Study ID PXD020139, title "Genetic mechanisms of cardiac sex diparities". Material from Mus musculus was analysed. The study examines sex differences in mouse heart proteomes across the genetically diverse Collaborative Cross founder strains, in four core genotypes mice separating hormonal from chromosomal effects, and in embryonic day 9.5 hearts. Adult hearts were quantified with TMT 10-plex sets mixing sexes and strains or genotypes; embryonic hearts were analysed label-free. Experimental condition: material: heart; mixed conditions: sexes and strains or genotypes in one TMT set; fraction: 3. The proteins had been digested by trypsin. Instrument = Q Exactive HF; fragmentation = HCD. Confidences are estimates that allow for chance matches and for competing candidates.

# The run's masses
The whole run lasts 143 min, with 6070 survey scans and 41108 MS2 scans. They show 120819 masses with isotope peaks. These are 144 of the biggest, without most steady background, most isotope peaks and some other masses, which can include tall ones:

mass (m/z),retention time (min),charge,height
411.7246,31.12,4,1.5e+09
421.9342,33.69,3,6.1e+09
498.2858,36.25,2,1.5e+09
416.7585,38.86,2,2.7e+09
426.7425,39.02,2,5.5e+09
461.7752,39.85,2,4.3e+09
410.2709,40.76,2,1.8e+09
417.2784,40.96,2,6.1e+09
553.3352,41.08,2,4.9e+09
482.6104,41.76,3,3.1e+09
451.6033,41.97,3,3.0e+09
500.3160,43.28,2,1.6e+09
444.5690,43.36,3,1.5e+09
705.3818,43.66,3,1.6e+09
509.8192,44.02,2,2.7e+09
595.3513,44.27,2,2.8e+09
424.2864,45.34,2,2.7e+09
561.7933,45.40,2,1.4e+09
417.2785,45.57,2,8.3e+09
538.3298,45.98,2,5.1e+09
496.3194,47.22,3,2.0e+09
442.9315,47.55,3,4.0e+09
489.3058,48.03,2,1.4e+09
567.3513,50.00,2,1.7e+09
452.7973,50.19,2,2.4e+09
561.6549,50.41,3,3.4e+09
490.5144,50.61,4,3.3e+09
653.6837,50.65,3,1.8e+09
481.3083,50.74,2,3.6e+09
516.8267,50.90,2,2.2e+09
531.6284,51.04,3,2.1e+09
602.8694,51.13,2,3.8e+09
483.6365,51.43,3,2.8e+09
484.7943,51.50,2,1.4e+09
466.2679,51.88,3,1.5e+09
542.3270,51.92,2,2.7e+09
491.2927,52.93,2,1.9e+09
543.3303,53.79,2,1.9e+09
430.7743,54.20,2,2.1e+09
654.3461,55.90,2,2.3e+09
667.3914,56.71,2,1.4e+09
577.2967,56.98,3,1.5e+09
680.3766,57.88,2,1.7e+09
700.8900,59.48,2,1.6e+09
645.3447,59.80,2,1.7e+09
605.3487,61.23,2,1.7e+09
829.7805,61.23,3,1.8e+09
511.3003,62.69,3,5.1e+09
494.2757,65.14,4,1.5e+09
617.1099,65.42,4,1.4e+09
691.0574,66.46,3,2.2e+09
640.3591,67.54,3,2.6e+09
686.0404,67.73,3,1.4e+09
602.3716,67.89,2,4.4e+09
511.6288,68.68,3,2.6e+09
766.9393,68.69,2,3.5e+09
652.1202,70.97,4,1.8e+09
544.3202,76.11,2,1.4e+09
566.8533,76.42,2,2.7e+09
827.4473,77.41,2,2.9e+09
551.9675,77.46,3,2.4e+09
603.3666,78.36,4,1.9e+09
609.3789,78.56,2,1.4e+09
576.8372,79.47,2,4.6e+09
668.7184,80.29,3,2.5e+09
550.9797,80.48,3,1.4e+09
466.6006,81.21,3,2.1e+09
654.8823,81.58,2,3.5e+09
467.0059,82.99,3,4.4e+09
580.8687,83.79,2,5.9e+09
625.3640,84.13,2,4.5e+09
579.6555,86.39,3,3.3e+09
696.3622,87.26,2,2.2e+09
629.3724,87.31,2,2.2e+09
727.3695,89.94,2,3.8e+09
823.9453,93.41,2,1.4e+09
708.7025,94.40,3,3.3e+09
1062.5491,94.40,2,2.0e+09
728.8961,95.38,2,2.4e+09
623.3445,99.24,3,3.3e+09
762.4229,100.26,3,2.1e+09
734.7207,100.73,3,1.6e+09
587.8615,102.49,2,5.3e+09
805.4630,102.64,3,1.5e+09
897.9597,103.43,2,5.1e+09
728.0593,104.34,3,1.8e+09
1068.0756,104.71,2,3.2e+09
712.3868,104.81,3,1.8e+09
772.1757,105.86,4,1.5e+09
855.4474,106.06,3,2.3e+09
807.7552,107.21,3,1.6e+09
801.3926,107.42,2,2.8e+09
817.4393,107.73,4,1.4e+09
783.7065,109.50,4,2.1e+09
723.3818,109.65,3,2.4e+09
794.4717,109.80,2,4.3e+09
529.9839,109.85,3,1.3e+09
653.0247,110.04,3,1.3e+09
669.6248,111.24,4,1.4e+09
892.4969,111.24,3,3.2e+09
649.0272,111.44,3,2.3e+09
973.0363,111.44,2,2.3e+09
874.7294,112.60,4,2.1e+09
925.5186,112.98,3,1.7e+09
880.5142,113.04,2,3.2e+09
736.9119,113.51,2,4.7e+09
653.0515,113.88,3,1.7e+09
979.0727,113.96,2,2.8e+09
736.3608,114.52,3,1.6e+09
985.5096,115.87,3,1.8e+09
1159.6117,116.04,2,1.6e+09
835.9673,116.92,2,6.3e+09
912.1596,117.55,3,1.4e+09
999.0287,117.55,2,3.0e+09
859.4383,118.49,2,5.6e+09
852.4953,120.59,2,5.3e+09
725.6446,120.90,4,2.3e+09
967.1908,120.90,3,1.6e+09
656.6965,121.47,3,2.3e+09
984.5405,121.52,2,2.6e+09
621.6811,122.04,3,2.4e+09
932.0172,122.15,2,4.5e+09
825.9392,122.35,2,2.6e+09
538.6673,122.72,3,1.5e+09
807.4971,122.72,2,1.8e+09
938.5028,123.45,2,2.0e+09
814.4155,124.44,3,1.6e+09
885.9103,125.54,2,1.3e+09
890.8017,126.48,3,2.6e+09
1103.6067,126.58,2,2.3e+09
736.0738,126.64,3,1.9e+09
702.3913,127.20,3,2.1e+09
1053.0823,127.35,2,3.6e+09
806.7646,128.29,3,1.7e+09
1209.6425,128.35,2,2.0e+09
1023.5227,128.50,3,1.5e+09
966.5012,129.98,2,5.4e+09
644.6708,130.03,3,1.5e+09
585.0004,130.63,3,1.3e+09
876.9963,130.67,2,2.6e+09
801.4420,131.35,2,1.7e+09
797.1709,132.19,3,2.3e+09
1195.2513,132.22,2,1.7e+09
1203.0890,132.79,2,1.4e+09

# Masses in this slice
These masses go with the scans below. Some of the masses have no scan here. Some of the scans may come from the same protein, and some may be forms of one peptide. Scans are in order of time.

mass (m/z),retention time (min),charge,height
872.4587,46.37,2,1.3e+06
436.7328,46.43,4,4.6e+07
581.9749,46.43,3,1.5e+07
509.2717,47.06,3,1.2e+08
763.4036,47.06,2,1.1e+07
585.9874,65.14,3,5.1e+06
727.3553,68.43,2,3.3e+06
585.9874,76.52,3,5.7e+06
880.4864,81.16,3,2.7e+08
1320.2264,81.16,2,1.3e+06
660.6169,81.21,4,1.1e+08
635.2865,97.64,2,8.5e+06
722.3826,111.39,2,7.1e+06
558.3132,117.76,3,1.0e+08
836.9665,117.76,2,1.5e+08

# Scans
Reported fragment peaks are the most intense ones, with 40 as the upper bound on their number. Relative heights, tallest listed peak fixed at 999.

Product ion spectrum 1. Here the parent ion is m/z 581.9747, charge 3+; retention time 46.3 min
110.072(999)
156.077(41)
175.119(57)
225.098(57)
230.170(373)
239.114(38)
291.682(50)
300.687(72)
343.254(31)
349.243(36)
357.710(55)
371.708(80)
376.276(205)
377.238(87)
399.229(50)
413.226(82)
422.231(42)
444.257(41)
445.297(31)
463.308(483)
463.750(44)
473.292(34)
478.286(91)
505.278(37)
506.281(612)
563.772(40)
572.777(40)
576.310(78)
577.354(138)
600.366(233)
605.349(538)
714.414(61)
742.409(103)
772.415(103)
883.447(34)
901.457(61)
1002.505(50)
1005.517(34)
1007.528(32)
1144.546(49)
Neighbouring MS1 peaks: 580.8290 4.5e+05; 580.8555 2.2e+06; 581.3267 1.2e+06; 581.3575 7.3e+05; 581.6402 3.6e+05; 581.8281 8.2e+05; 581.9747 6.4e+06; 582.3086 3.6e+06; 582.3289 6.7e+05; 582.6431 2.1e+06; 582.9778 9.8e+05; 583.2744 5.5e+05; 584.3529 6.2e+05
Potential peptides:
1) (+229.16)-FEVHTEGDHSK(+229.16) (99%)
From: Myomesin 2 (Myom2, Q14BI5)
Peak labels:
m/z 110.072: Imm-H
m/z 506.281: b2
m/z 605.349: b3
m/z 463.308: y2
m/z 230.170: intact tag
m/z 600.366: y3
m/z 376.276: y1
m/z 577.354: a3
m/z 742.409: b4
m/z 772.415: y5
m/z 478.286: a2
m/z 377.238: b1
m/z 413.226: b5-H2O++
m/z 371.708: b4++
m/z 300.687: y3++
m/z 714.414: a4
m/z 901.457: y6
m/z 225.098: int(HS)
m/z 1002.505: y7
m/z 291.682: y3-H2O++
m/z 1144.546: b8
m/z 422.231: b5++
m/z 572.777: b8++
m/z 563.772: b8-H2O++
m/z 239.114: int(HT)
m/z 349.243: a1
m/z 883.447: y6-H2O
m/z 445.297: y2-H2O

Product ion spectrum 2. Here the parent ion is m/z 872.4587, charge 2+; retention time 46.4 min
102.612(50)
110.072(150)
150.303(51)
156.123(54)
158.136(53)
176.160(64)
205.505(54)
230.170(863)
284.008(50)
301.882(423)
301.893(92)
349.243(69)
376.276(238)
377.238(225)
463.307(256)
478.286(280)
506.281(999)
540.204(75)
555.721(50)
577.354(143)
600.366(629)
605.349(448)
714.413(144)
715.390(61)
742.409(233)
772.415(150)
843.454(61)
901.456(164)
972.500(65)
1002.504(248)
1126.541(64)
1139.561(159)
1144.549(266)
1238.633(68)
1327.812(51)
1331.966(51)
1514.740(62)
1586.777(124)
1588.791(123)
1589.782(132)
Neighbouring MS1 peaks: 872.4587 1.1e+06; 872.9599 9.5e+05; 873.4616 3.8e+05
Same neutral mass as scan 1, at another charge and at about the same time. The peaks in common include scan 1's b4, b8, y1, y2, y3, y5, y6 and y7.
Potential peptides:
1) (+229.16)-FEVHTEGDHSK(+229.16) (99%)
From: Myomesin 2 (Myom2, Q14BI5)
Peak labels:
m/z 506.281: b2
m/z 230.170: intact tag
m/z 600.366: y3
m/z 605.349: b3
m/z 478.286: a2
m/z 1144.549: b8
m/z 463.307: y2
m/z 1002.504: y7
m/z 376.276: y1
m/z 742.409: b4
m/z 377.238: b1
m/z 901.456: y6
m/z 1139.561: y8
m/z 772.415: y5
m/z 110.072: Imm-H
m/z 714.413: a4
m/z 577.354: a3
m/z 349.243: a1
m/z 1238.633: y9
m/z 972.500: b6
m/z 1126.541: b8-H2O
m/z 843.454: b5
m/z 715.390: y4

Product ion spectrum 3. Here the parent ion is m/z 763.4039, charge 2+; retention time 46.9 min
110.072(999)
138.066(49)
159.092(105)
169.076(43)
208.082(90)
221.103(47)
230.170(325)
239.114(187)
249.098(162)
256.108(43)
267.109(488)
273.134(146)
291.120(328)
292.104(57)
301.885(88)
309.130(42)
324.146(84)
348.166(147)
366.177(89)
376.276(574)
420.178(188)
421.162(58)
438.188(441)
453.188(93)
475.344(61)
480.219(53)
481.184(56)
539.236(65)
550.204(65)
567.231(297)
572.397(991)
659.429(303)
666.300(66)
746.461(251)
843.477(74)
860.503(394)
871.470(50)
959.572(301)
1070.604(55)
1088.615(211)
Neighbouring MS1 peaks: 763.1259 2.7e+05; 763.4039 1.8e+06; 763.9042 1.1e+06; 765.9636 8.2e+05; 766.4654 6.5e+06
Potential peptides:
1) NWHEVNSSPVK(+229.16) (99%)
From: Myomesin 2 (Myom2, Q14BI5)
Peak labels:
m/z 110.072: Imm-H
m/z 572.397: y3
m/z 376.276: y1
m/z 267.109: int(HE)
m/z 438.188: b3
m/z 860.503: y6
m/z 230.170: intact tag
m/z 659.429: y4
m/z 959.572: y7
m/z 567.231: b4
m/z 746.461: y5
m/z 1088.615: y8
m/z 420.178: b3-H2O
m/z 239.114: int(HE-CO)
m/z 249.098: int(HE-H2O)
m/z 348.166: int(HEV-H2O)
m/z 273.134: a2
m/z 159.092: Imm-W
m/z 453.188: int(WHE)
m/z 366.177: int(HEV)
m/z 324.146: int(WH)
m/z 843.477: y6-NH3
m/z 666.300: b5
m/z 539.236: a4
m/z 550.204: b4-NH3
m/z 475.344: y2
m/z 421.162: b3-NH3
m/z 1070.604: y8-H2O
m/z 480.219: int(HEVN)

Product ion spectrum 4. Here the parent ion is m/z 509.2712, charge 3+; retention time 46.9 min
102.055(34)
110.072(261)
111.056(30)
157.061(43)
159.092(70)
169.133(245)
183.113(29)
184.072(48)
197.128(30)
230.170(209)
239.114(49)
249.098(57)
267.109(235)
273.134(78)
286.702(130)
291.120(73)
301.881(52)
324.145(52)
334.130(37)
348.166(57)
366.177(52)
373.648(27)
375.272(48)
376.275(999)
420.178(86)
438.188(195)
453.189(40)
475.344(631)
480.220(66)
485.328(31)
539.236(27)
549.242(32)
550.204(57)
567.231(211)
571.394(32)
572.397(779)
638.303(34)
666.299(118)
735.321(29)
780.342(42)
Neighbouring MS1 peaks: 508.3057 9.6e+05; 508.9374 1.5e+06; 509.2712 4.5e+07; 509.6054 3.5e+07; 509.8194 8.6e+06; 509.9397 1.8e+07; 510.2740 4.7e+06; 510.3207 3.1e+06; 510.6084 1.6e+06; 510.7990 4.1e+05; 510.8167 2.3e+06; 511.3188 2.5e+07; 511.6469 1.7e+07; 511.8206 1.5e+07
The same neutral mass as scan 3, in a different charge state and at about the same time. The peaks in common include that scan's b3, b4, b5, y1, y2 and y3.
Potential peptides:
1) NWHEVNSSPVK(+229.16) (99%)
From: Myomesin 2 (Myom2, Q14BI5)
Peak labels:
m/z 376.275: y1
m/z 572.397: y3
m/z 475.344: y2
m/z 110.072: Imm-H
m/z 169.133: int(PV-CO)
m/z 267.109: int(HE)
m/z 567.231: b4
m/z 230.170: intact tag
m/z 438.188: b3
m/z 286.702: y3++
m/z 666.299: b5
m/z 420.178: b3-H2O
m/z 273.134: a2
m/z 159.092: Imm-W
m/z 480.220: int(HEVN)
m/z 348.166: int(HEV-H2O)
m/z 550.204: b4-NH3
m/z 249.098: int(HE-H2O)
m/z 324.145: int(WH)
m/z 366.177: int(HEV)
m/z 239.114: int(HE-CO)
m/z 780.342: b6
m/z 453.189: int(WHE)
m/z 102.055: Imm-E
m/z 638.303: a5
m/z 197.128: int(PV)
m/z 539.236: a4

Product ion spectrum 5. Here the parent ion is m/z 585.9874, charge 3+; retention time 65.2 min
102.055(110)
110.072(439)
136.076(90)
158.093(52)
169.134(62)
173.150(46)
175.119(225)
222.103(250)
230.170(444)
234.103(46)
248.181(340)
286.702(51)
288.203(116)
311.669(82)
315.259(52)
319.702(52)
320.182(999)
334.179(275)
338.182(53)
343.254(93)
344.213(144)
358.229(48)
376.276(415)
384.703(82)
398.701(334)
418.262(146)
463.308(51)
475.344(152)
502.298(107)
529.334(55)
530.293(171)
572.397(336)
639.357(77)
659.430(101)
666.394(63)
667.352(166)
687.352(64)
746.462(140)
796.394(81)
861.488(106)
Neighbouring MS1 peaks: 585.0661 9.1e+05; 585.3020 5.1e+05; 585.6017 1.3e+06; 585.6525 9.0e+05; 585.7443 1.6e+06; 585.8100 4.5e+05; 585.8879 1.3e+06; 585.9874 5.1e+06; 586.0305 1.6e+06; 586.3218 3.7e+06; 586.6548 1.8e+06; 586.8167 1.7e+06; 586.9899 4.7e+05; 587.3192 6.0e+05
Relative to scan 3, the neutral mass is about 230.15 Da heavier. The peaks in common include scan 3's y1, y2, y3, y4 and y5.
Potential peptides:
1) (+229.16)-NWHEVN(+0.98)SSPVK(+229.16) (99%)
From: Myomesin 2 (Myom2, Q14BI5)
Peak labels:
m/z 230.170: intact tag
m/z 110.072: Imm-H
m/z 376.276: y1
m/z 572.397: y3
m/z 398.701: b4++
m/z 334.179: b3++
m/z 530.293: b2
m/z 667.352: b3
m/z 475.344: y2
m/z 344.213: b1
m/z 746.462: y5
m/z 102.055: Imm-E
m/z 502.298: a2
m/z 861.488: y6
m/z 659.430: y4
m/z 796.394: b4
m/z 639.357: a3
m/z 286.702: y3++

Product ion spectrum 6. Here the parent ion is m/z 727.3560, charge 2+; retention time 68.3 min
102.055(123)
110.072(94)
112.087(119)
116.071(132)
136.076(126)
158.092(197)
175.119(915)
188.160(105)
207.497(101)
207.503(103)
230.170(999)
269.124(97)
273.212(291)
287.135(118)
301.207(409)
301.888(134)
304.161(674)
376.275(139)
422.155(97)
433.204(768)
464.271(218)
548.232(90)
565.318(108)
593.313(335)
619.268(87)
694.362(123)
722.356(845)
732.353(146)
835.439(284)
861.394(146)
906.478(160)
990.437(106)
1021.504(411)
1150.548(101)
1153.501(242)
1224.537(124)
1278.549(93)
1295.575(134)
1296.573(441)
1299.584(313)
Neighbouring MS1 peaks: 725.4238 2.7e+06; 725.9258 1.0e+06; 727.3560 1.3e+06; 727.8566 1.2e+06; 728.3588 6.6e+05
Potential peptides:
1) (+229.16)-AYEEIADEER (99%)
From: Myomesin 2 (Myom2, Q14BI5)
Peak labels:
m/z 230.170: intact tag
m/z 175.119: y1
m/z 722.356: b4
m/z 433.204: y3
m/z 304.161: y2
m/z 1021.504: b7
m/z 301.207: b1
m/z 593.313: b3
m/z 273.212: a1
m/z 835.439: b5
m/z 1153.501: y9
m/z 464.271: b2
m/z 158.092: y1-NH3
m/z 906.478: b6
m/z 732.353: y6
m/z 861.394: y7
m/z 136.076: Imm-Y
m/z 694.362: a4
m/z 102.055: Imm-E
m/z 112.087: Imm-R-NH3
m/z 287.135: y2-NH3
m/z 565.318: a3
m/z 990.437: y8
m/z 1150.548: b8
m/z 422.155: int(YEE)
m/z 548.232: y4
m/z 619.268: y5

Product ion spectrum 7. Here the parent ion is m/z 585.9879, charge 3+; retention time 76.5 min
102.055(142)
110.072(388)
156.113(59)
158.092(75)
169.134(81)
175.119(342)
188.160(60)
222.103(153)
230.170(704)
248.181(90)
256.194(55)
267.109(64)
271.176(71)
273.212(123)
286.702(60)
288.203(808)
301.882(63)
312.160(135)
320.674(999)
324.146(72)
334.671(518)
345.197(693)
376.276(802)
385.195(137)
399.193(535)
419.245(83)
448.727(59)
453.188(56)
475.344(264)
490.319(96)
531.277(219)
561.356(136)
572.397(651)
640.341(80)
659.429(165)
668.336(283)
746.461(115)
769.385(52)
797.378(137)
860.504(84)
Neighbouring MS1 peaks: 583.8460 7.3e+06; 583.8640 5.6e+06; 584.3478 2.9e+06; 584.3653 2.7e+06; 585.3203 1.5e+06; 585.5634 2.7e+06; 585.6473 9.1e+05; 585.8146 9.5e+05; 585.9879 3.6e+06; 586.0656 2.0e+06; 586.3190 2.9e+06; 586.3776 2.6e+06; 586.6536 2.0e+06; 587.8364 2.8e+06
The same precursor as scan 5, but 11 min later. A modification may sit on another residue here, which would move the fragments between the two sites. Shared peaks include that scan's y1, y2, y3, y3++, y4 and y5.
Potential peptides:
1) (+229.16)-N(+0.98)WHEVNSSPVK(+229.16) (99%)
From: Myomesin 2 (Myom2, Q14BI5)
Peak labels:
m/z 376.276: y1
m/z 230.170: intact tag
m/z 345.197: b1
m/z 572.397: y3
m/z 399.193: b4++
m/z 334.671: b3++
m/z 110.072: Imm-H
m/z 668.336: b3
m/z 475.344: y2
m/z 531.277: b2
m/z 659.429: y4
m/z 102.055: Imm-E
m/z 797.378: b4
m/z 746.461: y5
m/z 860.504: y6
m/z 640.341: a3
m/z 324.146: int(WH)
m/z 267.109: int(HE)
m/z 286.702: y3++
m/z 448.727: b5++
m/z 453.188: int(WHE)
m/z 769.385: a4

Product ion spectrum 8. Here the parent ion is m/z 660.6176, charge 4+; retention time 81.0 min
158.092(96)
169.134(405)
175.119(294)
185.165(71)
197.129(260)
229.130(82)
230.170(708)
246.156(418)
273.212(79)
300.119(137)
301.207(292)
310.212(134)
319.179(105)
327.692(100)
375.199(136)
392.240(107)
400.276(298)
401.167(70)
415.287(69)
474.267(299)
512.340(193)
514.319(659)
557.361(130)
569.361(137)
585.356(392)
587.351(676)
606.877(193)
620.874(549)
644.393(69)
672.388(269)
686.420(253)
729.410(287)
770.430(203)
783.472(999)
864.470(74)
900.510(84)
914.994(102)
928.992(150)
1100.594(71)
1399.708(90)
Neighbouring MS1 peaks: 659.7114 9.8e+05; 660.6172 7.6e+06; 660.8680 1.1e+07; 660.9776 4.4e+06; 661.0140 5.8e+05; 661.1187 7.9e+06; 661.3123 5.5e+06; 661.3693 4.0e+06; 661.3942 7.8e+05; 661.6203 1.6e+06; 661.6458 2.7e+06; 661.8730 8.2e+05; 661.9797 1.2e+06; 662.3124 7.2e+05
Potential peptides:
1) (+229.16)-AVNASGPGK(+229.16)PSDTSEPVLVEAR (99%)
From: Myomesin 2 (Myom2, Q14BI5)
Peak labels:
m/z 783.472: y7
m/z 230.170: intact tag
m/z 587.351: y5
m/z 514.319: b3
m/z 620.874: b9++
m/z 246.156: y2
m/z 169.134: int(PV-CO)
m/z 585.356: b4
m/z 474.267: y4
m/z 400.276: b2
m/z 175.119: y1
m/z 301.207: b1
m/z 729.410: b6
m/z 672.388: b5
m/z 197.129: int(PV)
m/z 686.420: y6
m/z 770.430: b12++
m/z 512.340: int(PGK(+229.16))
m/z 928.992: b15++
m/z 300.119: int(PSD)
m/z 569.361: int(GPGK(+229.16))
m/z 375.199: y3
m/z 310.212: int(PVL)
m/z 557.361: a4
m/z 392.240: y7++
m/z 158.092: y1-NH3
m/z 1399.708: y13
m/z 229.130: y2-NH3
m/z 273.212: a1
m/z 864.470: b14++
m/z 1100.594: y10
m/z 401.167: int(PSDT)
m/z 415.287: int(GK(+229.16))
m/z 644.393: a5

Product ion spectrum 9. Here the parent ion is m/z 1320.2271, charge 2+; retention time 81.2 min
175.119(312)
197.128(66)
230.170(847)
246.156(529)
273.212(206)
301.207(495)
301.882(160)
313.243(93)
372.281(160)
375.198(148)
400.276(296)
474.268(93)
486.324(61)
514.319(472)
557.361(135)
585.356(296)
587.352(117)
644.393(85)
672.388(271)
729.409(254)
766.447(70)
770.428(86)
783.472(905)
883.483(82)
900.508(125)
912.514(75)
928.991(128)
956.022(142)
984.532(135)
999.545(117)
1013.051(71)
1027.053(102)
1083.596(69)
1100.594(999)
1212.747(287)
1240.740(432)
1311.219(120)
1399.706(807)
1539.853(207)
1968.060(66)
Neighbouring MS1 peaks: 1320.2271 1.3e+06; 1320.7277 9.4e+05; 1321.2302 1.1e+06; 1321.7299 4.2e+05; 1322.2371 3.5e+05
Same neutral mass as scan 8, at another charge and at about the same time. The peaks in common include that scan's y1, y2, y3, y4, y5, y7, y10 and y13.
Potential peptides:
1) (+229.16)-AVNASGPGK(+229.16)PSDTSEPVLVEAR (99%)
From: Myomesin 2 (Myom2, Q14BI5)
Peak labels:
m/z 1100.594: y10
m/z 783.472: y7
m/z 230.170: intact tag
m/z 1399.706: y13
m/z 246.156: y2
m/z 301.207: b1
m/z 514.319: b3
m/z 1240.740: b9
m/z 175.119: y1
m/z 400.276: b2
m/z 585.356: b4
m/z 1212.747: a9
m/z 672.388: b5
m/z 729.409: b6
m/z 1539.853: b12
m/z 273.212: a1
m/z 372.281: a2
m/z 375.198: y3
m/z 956.022: y16++
m/z 557.361: a4
m/z 984.532: y17++
m/z 928.991: b15++
m/z 1311.219: prec-H2O++
m/z 587.352: y5
m/z 999.545: y9
m/z 1027.053: b17++
m/z 474.268: y4
m/z 770.428: b12++
m/z 644.393: a5
m/z 883.483: b8
m/z 912.514: y8
m/z 766.447: y7-NH3
m/z 1083.596: b18++
m/z 1968.060: y17
m/z 197.128: int(PV)
m/z 486.324: a3

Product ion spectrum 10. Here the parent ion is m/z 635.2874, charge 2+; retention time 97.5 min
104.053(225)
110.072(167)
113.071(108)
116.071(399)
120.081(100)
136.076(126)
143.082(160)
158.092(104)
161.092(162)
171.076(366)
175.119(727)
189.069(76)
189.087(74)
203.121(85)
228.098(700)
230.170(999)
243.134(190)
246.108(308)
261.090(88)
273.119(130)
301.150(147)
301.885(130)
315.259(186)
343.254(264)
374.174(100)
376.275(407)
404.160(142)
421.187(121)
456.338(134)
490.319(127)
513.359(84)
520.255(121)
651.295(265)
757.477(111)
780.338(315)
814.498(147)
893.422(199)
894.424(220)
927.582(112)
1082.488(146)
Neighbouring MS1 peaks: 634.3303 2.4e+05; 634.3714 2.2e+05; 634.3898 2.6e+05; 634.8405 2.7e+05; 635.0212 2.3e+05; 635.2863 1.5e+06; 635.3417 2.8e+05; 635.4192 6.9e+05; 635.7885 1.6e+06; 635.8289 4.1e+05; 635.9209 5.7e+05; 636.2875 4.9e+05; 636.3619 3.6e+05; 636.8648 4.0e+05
Potential peptides:
1) STGMIEMVMDR (99%)
From: Myomesin 2 (Myom2, Q14BI5)
Peak labels:
m/z 175.119: y1
m/z 228.098: b3-H2O
m/z 171.076: b2-H2O
m/z 780.338: y6
m/z 246.108: b3
m/z 651.295: y5
m/z 104.053: Imm-M
m/z 894.424: y7 isotope
m/z 893.422: y7
m/z 243.134: int(IE)
m/z 161.092: a2
m/z 404.160: y3-NH3
m/z 273.119: y2-NH3
m/z 421.187: y3
m/z 520.255: y4
m/z 158.092: y1-NH3
m/z 374.174: int(MIE)
m/z 261.090: int(EM)
m/z 189.069: int(GM)
m/z 189.087: b2

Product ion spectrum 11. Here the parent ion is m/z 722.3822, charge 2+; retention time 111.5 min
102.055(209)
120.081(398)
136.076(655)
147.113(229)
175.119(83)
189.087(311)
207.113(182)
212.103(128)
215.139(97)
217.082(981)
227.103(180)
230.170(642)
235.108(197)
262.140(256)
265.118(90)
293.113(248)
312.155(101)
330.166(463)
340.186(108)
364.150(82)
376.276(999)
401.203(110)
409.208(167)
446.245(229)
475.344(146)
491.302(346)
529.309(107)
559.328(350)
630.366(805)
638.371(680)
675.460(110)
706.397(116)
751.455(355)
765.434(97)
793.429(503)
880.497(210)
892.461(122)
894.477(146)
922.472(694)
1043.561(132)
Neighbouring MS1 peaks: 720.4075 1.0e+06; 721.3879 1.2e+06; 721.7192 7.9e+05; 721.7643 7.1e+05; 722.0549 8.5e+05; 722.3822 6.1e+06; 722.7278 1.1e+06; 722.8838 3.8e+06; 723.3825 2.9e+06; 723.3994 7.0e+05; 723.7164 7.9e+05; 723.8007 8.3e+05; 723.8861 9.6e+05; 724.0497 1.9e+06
Potential peptides:
1) SELAYEIFDK(+229.16) (99%)
From: Myomesin 2 (Myom2, Q14BI5)
Peak labels:
m/z 376.276: y1
m/z 217.082: b2
m/z 638.371: y3
m/z 136.076: Imm-Y
m/z 230.170: intact tag
m/z 330.166: b3
m/z 120.081: Imm-F
m/z 751.455: y4
m/z 491.302: y2
m/z 189.087: a2
m/z 293.113: int(YE)
m/z 880.497: y5
m/z 102.055: Imm-E
m/z 235.108: int(AY)
m/z 207.113: int(AY-CO)
m/z 1043.561: y6
m/z 401.203: b4
m/z 312.155: b3-H2O
m/z 265.118: int(YE-CO)
m/z 364.150: int(AYE)

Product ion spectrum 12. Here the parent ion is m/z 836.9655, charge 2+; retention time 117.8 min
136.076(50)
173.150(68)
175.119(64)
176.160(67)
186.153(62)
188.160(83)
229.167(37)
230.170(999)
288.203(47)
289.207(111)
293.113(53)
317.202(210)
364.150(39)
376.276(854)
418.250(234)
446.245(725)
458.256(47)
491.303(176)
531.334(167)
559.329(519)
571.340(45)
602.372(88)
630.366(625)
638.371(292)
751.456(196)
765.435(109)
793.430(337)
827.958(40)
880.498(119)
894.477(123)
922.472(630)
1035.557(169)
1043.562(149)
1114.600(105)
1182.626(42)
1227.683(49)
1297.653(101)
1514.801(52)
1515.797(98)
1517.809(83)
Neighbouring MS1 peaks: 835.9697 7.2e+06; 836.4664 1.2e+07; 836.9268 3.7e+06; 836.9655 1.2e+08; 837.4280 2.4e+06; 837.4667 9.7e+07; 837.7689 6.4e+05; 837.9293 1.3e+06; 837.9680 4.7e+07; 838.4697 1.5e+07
Relative to scan 11, the neutral mass is about 229.17 Da heavier. The peaks in common include that scan's y1, y2, y3, y4, y5 and y6. Shifted by that mass: scan 11's b2 to 446.245, b3 to 559.329, b4 to 630.366.
Potential peptides:
1) (+229.16)-SELAYEIFDK(+229.16) (99%)
From: Myomesin 2 (Myom2, Q14BI5)
Peak labels:
m/z 230.170: intact tag
m/z 376.276: y1
m/z 446.245: b2
m/z 922.472: b6
m/z 630.366: b4
m/z 559.329: b3
m/z 793.430: b5
m/z 638.371: y3
m/z 418.250: a2
m/z 317.202: b1
m/z 751.456: y4
m/z 491.303: y2
m/z 1035.557: b7
m/z 531.334: a3
m/z 1043.562: y6
m/z 894.477: a6
m/z 880.498: y5
m/z 289.207: a1
m/z 765.435: a5
m/z 1114.600: y7
m/z 1297.653: b9
m/z 602.372: a4
m/z 293.113: int(YE)
m/z 136.076: Imm-Y
m/z 1227.683: y8
m/z 1182.626: b8
m/z 827.958: prec-H2O++
m/z 364.150: int(AYE)

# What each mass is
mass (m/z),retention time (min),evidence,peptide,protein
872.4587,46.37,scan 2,(+229.16)-FEVHTEGDHSK(+229.16),Myom2
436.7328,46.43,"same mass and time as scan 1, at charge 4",(+229.16)-FEVHTEGDHSK(+229.16),Myom2
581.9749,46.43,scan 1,(+229.16)-FEVHTEGDHSK(+229.16),Myom2
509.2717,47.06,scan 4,NWHEVNSSPVK(+229.16),Myom2
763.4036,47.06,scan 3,NWHEVNSSPVK(+229.16),Myom2
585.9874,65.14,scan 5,(+229.16)-NWHEVN(+0.98)SSPVK(+229.16),Myom2
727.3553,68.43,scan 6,(+229.16)-AYEEIADEER,Myom2
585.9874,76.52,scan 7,(+229.16)-N(+0.98)WHEVNSSPVK(+229.16),Myom2
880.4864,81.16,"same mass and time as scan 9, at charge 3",(+229.16)-AVNASGPGK(+229.16)PSDTSEPVLVEAR,Myom2
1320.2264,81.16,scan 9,(+229.16)-AVNASGPGK(+229.16)PSDTSEPVLVEAR,Myom2
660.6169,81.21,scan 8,(+229.16)-AVNASGPGK(+229.16)PSDTSEPVLVEAR,Myom2
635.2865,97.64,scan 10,STGMIEMVMDR,Myom2
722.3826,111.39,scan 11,SELAYEIFDK(+229.16),Myom2
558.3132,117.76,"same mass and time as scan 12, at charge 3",(+229.16)-SELAYEIFDK(+229.16),Myom2
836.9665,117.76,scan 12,(+229.16)-SELAYEIFDK(+229.16),Myom2

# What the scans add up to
- Scans 1, 2, 3, 4, 5, 6, 7, 8, 9, 10, 11 and 12: 6 peptides of Myomesin 2 (Myom2, Q14BI5). These scans cover residues 756-766, 889-910, 946-966, 1020-1029 and 1069-1079 of its 1463 residues.